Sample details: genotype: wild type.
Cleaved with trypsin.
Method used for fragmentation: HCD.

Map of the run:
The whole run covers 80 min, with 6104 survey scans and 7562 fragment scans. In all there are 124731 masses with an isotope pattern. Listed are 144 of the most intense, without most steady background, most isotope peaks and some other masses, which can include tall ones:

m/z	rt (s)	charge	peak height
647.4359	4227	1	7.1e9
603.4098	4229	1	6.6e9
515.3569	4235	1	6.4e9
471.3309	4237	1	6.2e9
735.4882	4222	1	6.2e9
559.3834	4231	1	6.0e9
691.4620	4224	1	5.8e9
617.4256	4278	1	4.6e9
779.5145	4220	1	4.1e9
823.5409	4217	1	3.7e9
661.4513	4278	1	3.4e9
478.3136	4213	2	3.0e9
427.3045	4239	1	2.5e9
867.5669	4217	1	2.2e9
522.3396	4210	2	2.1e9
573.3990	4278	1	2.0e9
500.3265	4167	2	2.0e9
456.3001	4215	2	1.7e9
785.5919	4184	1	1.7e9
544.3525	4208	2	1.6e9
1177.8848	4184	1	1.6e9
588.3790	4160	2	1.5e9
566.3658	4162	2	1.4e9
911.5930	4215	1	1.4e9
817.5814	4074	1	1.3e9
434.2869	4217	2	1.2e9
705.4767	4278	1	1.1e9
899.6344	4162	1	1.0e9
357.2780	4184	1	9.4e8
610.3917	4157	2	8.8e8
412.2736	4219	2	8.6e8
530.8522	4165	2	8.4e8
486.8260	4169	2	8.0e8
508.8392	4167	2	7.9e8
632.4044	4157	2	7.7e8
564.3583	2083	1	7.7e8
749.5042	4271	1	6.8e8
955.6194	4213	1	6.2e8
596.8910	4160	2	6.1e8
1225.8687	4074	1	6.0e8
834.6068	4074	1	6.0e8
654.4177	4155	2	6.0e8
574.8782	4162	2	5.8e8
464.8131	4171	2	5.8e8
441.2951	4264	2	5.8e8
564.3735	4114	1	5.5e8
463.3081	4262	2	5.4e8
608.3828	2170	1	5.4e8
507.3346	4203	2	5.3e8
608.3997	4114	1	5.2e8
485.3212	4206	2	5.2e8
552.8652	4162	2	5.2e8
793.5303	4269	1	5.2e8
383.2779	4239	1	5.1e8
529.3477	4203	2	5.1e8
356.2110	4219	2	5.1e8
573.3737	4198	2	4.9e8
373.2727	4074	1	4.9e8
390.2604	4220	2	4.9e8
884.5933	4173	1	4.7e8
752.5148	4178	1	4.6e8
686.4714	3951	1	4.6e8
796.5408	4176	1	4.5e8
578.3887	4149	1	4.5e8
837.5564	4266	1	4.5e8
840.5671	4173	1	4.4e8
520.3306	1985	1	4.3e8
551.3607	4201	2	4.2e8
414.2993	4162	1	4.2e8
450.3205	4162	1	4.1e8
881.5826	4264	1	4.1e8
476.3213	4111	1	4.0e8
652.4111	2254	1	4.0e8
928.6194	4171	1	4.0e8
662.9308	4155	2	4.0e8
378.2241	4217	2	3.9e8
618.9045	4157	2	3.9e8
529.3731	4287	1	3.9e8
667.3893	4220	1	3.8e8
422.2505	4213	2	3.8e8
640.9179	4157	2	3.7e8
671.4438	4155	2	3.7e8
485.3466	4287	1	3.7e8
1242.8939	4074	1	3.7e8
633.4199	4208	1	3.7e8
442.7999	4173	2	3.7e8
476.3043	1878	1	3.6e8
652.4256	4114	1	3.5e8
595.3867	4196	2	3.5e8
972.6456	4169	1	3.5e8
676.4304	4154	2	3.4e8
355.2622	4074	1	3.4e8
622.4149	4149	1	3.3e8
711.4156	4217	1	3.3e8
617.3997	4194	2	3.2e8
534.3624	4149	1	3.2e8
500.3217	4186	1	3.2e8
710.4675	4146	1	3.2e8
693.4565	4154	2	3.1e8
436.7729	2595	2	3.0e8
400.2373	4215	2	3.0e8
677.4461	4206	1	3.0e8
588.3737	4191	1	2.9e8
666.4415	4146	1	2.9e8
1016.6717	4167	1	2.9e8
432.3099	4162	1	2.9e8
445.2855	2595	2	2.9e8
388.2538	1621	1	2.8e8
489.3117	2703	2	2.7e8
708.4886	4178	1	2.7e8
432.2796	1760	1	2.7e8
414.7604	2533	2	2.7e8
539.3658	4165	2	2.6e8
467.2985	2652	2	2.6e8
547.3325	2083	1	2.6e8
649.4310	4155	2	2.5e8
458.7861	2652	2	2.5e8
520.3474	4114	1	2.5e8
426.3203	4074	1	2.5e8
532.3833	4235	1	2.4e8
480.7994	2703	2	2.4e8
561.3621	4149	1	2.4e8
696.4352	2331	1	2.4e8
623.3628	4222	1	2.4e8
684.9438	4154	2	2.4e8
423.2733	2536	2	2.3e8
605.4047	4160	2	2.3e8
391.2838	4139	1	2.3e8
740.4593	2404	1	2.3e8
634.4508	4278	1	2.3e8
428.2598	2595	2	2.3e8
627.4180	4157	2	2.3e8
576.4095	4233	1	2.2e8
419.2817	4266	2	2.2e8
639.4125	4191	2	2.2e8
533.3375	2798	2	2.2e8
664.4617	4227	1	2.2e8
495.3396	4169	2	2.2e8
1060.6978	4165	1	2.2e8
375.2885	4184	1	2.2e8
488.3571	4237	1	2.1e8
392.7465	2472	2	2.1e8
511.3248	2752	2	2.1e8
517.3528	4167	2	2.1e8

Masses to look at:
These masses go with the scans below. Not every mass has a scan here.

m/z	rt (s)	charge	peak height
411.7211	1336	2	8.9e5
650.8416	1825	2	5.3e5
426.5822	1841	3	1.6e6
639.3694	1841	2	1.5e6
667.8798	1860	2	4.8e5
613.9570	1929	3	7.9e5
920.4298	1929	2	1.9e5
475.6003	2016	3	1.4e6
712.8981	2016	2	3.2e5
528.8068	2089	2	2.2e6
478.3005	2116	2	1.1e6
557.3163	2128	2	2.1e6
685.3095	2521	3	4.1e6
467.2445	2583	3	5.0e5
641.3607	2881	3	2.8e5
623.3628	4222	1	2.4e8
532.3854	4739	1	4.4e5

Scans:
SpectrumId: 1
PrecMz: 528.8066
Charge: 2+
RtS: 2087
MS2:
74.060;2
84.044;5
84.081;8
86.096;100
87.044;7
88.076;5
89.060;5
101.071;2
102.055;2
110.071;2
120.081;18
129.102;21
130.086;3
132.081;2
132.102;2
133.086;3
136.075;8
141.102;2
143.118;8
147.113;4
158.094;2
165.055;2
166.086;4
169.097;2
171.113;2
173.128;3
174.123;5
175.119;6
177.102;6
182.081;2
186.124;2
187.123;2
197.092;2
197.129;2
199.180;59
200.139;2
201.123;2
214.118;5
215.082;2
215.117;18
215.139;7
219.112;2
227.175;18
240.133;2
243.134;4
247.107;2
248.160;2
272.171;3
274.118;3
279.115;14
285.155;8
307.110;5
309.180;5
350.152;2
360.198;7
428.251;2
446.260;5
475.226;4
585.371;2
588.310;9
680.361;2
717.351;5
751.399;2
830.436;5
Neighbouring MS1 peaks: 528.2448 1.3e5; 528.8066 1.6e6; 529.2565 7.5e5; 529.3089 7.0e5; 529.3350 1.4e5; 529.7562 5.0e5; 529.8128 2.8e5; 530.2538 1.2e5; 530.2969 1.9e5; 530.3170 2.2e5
Ions assigned: 84.044 (imm E-H2O); 86.096 (imm L/I); 102.055 (imm E); 158.094 (y(1)-NH3); 175.119 (y(1)); 199.180 (a(2)); 215.139 (internal LE-CO); 227.175 (b(2)); 243.134 (internal LE); 360.198 (y(3)); 475.226 (y(4)); 588.310 (y(5)); 717.351 (y(6)); 830.436 (y(7))
Peptide call: IILEIDNAR
How sure: very high

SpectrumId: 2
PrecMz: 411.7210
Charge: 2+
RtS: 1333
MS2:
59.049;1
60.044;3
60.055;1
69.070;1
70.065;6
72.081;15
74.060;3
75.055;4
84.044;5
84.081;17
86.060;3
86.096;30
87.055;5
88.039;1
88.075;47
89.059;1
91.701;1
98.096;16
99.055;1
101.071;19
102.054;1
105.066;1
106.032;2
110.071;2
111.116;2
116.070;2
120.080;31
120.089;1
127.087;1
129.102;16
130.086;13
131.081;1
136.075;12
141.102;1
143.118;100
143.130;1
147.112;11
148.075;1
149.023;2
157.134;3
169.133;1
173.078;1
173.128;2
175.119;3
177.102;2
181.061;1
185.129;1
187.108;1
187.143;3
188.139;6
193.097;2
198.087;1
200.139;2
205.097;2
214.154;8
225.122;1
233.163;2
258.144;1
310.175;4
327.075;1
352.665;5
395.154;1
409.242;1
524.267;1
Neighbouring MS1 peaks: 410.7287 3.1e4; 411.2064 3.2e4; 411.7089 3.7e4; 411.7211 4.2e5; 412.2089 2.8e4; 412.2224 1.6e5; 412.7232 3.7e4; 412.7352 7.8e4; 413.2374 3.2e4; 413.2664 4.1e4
Ions assigned: 72.081 (imm V); 84.081 (imm K-NH3); 86.096 (imm L/I); 88.039 (imm D); 101.071 (a(1)); 129.102 (y(1)-H2O); 130.086 (y(1)-NH3); 136.075 (imm Y); 147.112 (y(1)); 214.154 (a(2)); 310.175 (y(2)); 409.242 (y(3)); 524.267 (y(4))
Peptide call: [Carbamidomethyl]-AIGDVYK
How sure: moderate

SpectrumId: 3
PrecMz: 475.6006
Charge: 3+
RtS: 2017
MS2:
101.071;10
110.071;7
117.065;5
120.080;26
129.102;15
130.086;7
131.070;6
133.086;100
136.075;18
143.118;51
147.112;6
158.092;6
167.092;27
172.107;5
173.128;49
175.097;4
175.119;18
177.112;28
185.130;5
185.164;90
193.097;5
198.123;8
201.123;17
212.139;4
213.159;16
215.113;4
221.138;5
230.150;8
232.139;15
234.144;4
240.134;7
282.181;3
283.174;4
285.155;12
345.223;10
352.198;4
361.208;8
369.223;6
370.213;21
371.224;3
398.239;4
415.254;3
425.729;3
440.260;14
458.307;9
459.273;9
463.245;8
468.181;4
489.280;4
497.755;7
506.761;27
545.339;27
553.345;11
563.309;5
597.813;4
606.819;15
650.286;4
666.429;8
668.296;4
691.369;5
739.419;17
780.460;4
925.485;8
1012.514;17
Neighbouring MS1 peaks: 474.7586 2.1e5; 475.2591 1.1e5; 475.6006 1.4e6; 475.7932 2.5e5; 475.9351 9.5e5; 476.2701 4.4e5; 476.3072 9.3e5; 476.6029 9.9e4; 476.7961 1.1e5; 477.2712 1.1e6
Ions assigned: 110.071 (imm H); 158.092 (y(1)-NH3); 175.119 (y(1)); 185.164 (a(2)); 213.159 (b(2)); 215.113 (y(2)-NH3); 232.139 (y(2)); 282.181 (b(3)-H2O); 345.223 (y(3)); 361.208 (y(6)-H2O(2+)); 370.213 (y(6)(2+)); 425.729 (y(7)-H2O(2+)); 458.307 (y(4)); 463.245 (y(8)(2+)); 468.181 (internal SGEH[Carbamidomethyl]); 497.755 (y(9)-H2O(2+)); 506.761 (y(9)(2+)); 545.339 (y(5)); 597.813 (y(11)-H2O(2+)); 606.819 (y(11)(2+)); 739.419 (y(6)); 925.485 (y(8)); 1012.514 (y(9))
Peptide call: VISLSGEH[Carbamidomethyl]SIIGR
How sure: high

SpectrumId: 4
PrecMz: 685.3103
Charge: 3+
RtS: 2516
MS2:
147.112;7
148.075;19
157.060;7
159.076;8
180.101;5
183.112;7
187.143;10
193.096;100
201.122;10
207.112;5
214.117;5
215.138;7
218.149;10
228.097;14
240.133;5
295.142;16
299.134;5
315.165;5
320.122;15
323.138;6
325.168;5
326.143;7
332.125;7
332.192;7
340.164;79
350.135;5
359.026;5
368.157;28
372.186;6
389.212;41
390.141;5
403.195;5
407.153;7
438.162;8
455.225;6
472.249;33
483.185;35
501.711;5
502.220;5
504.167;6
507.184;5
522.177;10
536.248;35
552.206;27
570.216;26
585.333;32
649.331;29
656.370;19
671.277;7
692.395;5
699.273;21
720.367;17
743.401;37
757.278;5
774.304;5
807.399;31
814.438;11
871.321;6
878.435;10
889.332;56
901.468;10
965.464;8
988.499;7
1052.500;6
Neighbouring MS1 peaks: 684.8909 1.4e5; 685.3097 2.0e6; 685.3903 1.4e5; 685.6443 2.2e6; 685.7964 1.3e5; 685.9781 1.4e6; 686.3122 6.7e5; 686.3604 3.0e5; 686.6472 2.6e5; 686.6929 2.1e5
Ions assigned: 147.112 (y(1)); 159.076 (internal SA); 193.096 (a(1)); 201.122 (y(2)-NH3); 218.149 (y(2)); 315.165 (y(3)-NH3); 320.122 (internal FGD); 325.168 (y(6)(2+)); 332.125 (internal FDS-H2O); 332.192 (y(3)); 340.164 (a(2)); 350.135 (internal FDS); 368.157 (b(2)); 372.186 (y(4)-NH3); 389.212 (y(4)); 390.141 (internal M[Oxidation]GNA); 407.153 (internal DSFG); 472.249 (y(5)-CH4SO); 483.185 (b(3)); 536.248 (y(5)); 552.206 (b(4)-H2O); 570.216 (b(4)); 585.333 (y(6)-CH4SO); 649.331 (y(6)); 656.370 (y(7)-CH4SO); 699.273 (b(5)-H2O); 720.367 (y(7)); 743.401 (y(8)-CH4SO); 774.304 (b(6)); 807.399 (y(8)); 814.438 (y(9)-CH4SO); 871.321 (b(7)-H2O); 878.435 (y(9)); 889.332 (b(7)); 901.468 (y(10)-CH4SO); 965.464 (y(10)); 988.499 (y(11)-CH4SO); 1052.500 (y(11))
Peptide call: [Carbamidomethyl]-YFDSFGDLSSASAIM[Oxidation]GNAK
How sure: moderate

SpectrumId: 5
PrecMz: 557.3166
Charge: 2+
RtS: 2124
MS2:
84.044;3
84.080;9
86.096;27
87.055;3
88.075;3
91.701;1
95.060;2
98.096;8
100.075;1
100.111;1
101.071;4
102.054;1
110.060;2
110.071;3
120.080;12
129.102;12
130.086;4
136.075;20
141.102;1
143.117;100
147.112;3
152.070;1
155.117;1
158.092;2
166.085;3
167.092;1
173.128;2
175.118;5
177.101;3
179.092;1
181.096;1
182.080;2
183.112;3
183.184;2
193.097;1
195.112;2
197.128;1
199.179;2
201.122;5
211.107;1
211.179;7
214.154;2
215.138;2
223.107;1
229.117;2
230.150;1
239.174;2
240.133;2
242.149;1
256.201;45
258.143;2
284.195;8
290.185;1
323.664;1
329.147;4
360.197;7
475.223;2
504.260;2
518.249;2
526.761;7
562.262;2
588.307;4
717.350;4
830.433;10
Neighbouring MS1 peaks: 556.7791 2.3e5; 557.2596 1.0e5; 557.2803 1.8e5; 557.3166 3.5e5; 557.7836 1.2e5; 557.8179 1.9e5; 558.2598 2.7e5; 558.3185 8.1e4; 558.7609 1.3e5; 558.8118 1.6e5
Compared with scan 1, the neutral mass is about 57.02 Da heavier. Recurring here: that scan's y(1), y(3), y(4), y(5), y(6) and y(7). Moved by the same mass: scan 1's b(2) to 284.195.
Ions assigned: 84.044 (imm E-H2O); 86.096 (imm L/I); 87.055 (imm N); 102.054 (imm E); 143.117 (a(1)); 158.092 (y(1)-NH3); 175.118 (y(1)); 201.122 (internal ID-CO); 229.117 (internal ID); 256.201 (a(2)); 284.195 (b(2)); 360.197 (y(3)); 475.223 (y(4)); 588.307 (y(5)); 717.350 (y(6)); 830.433 (y(7))
Peptide call: [Carbamidomethyl]-IILEIDNAR
How sure: moderate

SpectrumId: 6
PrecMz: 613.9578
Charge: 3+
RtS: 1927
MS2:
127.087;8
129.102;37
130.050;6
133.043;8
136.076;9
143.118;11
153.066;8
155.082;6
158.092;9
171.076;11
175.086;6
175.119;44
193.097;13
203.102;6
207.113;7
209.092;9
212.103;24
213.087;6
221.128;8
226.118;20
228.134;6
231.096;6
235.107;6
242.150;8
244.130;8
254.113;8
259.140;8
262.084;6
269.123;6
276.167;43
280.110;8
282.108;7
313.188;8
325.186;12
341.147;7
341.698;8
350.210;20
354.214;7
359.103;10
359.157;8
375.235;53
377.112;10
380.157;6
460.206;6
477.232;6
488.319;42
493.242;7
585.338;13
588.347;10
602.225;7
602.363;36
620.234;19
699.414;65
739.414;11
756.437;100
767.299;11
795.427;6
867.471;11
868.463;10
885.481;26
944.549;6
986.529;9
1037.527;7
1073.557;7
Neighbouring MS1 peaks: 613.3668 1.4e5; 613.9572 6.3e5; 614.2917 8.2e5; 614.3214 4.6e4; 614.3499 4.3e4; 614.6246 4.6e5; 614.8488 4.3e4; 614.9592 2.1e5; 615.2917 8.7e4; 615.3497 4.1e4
Ions assigned: 127.087 (internal GP-CO); 133.043 (imm C(cam)); 155.082 (internal GP); 158.092 (y(1)-NH3); 171.076 (b(3)-H2O(2+)); 175.119 (y(1)); 203.102 (internal TE-CO); 207.113 (internal FS-CO); 212.103 (internal PN); 213.087 (internal TE-H2O); 226.118 (b(2)-H2O); 228.134 (internal NL); 231.096 (internal TE); 235.107 (internal FS); 244.130 (b(2)); 259.140 (y(2)-NH3); 262.084 (internal TC[Carbamidomethyl]); 269.123 (internal GPN); 276.167 (y(2)); 325.186 (internal PNL); 341.147 (b(3)-H2O); 341.698 (y(6)-NH3(2+)); 350.210 (y(6)(2+)); 359.103 (internal DTC[Carbamidomethyl]-H2O); 359.157 (b(3)); 375.235 (y(3)); 377.112 (internal DTC[Carbamidomethyl]); 460.206 (b(4)); 488.319 (y(4)); 585.338 (y(5)-NH3); 602.225 (b(5)-H2O); 602.363 (y(5)); 620.234 (b(5)); 699.414 (y(6)); 739.414 (y(7)-NH3); 756.437 (y(7)); 767.299 (b(6)); 867.471 (y(8)-H2O); 885.481 (y(8)); 986.529 (y(9)); 1073.557 (y(10))
Peptide call: DKDTC[Carbamidomethyl]FSTEGPNLVTR
How sure: very high

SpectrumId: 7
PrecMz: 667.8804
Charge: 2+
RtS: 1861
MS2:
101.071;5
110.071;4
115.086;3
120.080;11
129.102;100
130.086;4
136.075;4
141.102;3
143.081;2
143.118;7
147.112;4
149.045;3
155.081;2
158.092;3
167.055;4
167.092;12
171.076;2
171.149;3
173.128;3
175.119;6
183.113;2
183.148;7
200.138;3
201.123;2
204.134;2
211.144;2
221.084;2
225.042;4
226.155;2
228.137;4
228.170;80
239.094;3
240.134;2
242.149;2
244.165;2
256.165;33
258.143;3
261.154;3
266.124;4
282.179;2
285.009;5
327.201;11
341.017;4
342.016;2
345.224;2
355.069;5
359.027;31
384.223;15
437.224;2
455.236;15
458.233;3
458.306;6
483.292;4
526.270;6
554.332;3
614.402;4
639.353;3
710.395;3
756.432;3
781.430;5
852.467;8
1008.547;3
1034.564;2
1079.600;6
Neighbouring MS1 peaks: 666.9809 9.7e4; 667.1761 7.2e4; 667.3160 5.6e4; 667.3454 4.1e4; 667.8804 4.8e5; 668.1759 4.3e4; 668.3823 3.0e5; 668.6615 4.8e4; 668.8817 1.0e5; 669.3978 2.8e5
Ions assigned: 110.071 (imm H); 158.092 (y(1)-NH3); 175.119 (y(1)); 200.138 (a(2)); 228.137 (b(2)); 327.201 (b(3)); 384.223 (b(4)); 554.332 (b(6)); 710.395 (y(5)); 781.430 (y(6)); 1008.547 (y(9))
Peptide call: LNVGGLAH[Carbamidomethyl]EVLR
How sure: very low
Also possible: LNVGGLAHE[Carbamidomethyl]VLR, very low
Localization is not certain.

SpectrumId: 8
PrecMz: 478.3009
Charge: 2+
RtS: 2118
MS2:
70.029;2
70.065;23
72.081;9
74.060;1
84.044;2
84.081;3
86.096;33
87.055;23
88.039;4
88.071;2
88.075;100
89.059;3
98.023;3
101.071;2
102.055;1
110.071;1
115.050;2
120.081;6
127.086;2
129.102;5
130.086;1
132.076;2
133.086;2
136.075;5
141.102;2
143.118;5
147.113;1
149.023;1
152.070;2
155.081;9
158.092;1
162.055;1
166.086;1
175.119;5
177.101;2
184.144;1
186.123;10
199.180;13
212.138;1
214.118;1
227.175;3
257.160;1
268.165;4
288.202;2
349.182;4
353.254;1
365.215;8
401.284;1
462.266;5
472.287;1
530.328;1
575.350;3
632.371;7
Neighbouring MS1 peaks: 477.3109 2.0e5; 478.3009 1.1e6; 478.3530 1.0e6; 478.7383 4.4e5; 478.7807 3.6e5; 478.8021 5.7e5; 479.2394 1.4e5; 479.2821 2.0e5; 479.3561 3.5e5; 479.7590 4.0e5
Ions assigned: 70.065 (imm P); 86.096 (imm L/I); 158.092 (y(1)-NH3); 175.119 (y(1)); 199.180 (a(2)); 227.175 (b(2)); 268.165 (internal LPG); 349.182 (y(3)); 365.215 (y(7)(2+)); 462.266 (y(4)); 575.350 (y(5)); 632.371 (y(6))
Peptide call: ILPGLISSR
How sure: high

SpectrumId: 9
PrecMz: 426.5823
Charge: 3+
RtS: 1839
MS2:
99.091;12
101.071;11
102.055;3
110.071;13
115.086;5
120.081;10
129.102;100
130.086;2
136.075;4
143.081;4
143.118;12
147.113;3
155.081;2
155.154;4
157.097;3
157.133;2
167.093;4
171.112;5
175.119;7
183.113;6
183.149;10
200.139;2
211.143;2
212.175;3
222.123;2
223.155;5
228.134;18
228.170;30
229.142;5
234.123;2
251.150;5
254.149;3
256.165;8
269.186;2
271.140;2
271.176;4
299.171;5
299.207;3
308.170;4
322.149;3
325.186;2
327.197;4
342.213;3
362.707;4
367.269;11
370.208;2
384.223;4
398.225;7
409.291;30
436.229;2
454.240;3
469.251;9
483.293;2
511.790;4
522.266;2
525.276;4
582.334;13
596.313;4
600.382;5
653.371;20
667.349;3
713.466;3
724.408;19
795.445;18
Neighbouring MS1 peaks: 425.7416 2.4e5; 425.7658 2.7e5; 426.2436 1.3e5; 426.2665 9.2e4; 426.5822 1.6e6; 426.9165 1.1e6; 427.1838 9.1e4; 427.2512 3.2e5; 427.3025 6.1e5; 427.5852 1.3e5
Ions assigned: 102.055 (imm E); 110.071 (imm H); 175.119 (y(1)); 200.139 (a(2)); 228.134 (b(2)); 271.176 (y(2)-NH3); 299.207 (a(3)); 362.707 (y(6)(2+)); 384.223 (b(4)); 653.371 (y(5)); 724.408 (y(6))
Peptide call: LNVGGLAHEVLR
How sure: very high

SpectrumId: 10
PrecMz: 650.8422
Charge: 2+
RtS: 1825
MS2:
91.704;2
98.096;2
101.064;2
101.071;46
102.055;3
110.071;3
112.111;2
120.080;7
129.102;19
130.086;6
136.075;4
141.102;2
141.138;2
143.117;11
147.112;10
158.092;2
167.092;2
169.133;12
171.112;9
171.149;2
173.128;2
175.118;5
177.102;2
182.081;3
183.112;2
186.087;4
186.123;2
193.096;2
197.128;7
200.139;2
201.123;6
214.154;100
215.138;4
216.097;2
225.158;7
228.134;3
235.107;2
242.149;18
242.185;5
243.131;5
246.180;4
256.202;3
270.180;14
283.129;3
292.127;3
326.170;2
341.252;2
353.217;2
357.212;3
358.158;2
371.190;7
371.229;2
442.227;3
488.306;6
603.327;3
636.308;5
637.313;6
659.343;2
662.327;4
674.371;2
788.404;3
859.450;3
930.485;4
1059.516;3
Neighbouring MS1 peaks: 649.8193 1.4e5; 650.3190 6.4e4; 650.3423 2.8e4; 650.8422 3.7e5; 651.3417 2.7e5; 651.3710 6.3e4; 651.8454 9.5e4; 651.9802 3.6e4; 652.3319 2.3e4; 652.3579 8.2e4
Ions assigned: 101.071 (a(1)); 102.055 (imm E); 129.102 (y(1)-H2O); 130.086 (y(1)-NH3); 147.112 (y(1)); 158.092 (internal AN-CO); 186.087 (internal AN); 214.154 (a(2)); 215.138 (internal LE-CO); 242.149 (b(2)); 243.131 (internal LE); 246.180 (y(2)); 357.212 (y(3)-H2O); 358.158 (internal DLE); 371.190 (b(3)); 442.227 (b(4)); 488.306 (y(4)); 603.327 (y(5)); 674.371 (y(6)); 788.404 (y(7)); 859.450 (y(8)); 930.485 (y(9)); 1059.516 (y(10))
Peptide call: [Carbamidomethyl]-ALEAANADLEVK
How sure: moderate

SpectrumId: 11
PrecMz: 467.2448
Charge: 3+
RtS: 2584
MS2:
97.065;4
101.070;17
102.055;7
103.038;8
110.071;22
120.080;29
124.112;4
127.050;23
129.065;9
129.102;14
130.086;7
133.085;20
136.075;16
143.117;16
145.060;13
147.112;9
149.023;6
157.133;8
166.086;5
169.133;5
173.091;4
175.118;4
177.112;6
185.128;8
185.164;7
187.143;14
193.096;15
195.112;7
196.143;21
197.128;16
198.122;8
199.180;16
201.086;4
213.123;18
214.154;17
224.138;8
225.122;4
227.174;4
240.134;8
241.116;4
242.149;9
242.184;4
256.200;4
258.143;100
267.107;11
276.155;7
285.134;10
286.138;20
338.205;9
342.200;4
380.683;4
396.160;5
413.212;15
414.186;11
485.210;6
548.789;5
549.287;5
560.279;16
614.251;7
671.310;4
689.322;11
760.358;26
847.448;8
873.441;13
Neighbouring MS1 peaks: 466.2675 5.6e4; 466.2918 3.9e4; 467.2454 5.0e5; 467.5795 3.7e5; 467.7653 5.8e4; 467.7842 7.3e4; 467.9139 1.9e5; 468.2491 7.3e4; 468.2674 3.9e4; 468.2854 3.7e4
Ions assigned: 101.070 (imm Q); 102.055 (imm E); 110.071 (imm H); 120.080 (imm F); 129.102 (y(1)-H2O); 130.086 (y(1)-NH3); 145.060 (a(1)); 147.112 (y(1)); 157.133 (internal LA-CO); 173.091 (internal AE-CO); 185.128 (internal LA); 199.180 (internal IL-CO); 201.086 (internal AE); 214.154 (internal LQ-CO); 227.174 (internal IL); 242.149 (internal LQ); 258.143 (a(2)); 267.107 (internal HE); 276.155 (y(2)); 285.134 (internal FH); 286.138 (b(2)); 380.683 (y(6)(2+)); 413.212 (y(3)); 485.210 (internal AEFH); 548.789 (y(9)-H2O(2+)); 549.287 (y(9)-NH3(2+)); 560.279 (y(4)); 671.310 (y(5)-H2O); 689.322 (y(5)); 760.358 (y(6)); 873.441 (y(7))
Peptide call: [Carbamidomethyl]-DLQILAEFHEK
How sure: moderate

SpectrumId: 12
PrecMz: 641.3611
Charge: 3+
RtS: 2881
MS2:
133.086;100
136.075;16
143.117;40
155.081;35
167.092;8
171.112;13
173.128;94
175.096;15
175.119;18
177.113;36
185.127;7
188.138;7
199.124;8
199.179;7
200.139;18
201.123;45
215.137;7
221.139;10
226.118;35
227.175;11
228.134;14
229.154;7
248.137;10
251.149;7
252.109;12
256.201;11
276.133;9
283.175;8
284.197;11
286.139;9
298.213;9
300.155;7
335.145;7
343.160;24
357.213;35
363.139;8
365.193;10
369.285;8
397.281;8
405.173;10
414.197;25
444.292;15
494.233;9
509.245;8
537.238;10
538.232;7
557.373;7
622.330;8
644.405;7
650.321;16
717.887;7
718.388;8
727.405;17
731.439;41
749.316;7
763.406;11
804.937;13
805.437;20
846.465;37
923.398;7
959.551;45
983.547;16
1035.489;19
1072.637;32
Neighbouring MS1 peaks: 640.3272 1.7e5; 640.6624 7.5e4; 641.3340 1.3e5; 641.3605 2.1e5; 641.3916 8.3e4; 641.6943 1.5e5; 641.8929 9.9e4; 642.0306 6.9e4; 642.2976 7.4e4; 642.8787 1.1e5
Ions assigned: 173.128 (a(2)); 175.119 (y(1)); 201.123 (b(2)); 252.109 (internal GGH); 284.197 (internal LIG); 286.139 (internal GVE); 343.160 (internal GVEG); 357.213 (internal SLGV); 365.193 (internal GGHL); 444.292 (y(4)); 557.373 (y(5)); 644.405 (y(6)); 717.887 (y(14)-H2O(2+)); 718.388 (y(14)-H2O(2+)+i); 731.439 (y(7)); 804.937 (y(16)(2+)); 805.437 (y(16)(2+)+i); 846.465 (y(8)); 959.551 (y(9)); 1072.637 (y(10))
Peptide call: SLIGVEGGHLIDSSLGVLR
How sure: very high

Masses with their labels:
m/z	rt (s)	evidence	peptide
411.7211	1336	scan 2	[Carbamidomethyl]-AIGDVYK (uncertain)
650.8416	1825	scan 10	[Carbamidomethyl]-ALEAANADLEVK (uncertain)
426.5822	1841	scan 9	LNVGGLAHEVLR
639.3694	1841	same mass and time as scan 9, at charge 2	LNVGGLAHEVLR
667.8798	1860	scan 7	LNVGGLAH[Carbamidomethyl]EVLR (only a guess)
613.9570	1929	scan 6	DKDTC[Carbamidomethyl]FSTEGPNLVTR
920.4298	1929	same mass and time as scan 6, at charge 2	DKDTC[Carbamidomethyl]FSTEGPNLVTR
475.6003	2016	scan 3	VISLSGEH[Carbamidomethyl]SIIGR
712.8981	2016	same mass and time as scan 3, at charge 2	VISLSGEH[Carbamidomethyl]SIIGR
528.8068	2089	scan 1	IILEIDNAR
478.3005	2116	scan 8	ILPGLISSR
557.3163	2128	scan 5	[Carbamidomethyl]-IILEIDNAR (uncertain)
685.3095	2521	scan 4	[Carbamidomethyl]-YFDSFGDLSSASAIM[Oxidation]GNAK (uncertain)
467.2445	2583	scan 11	[Carbamidomethyl]-DLQILAEFHEK (uncertain)
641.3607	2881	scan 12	SLIGVEGGHLIDSSLGVLR
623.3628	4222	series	likely an ethoxylated polymer, one of a series with steps of C2H4O
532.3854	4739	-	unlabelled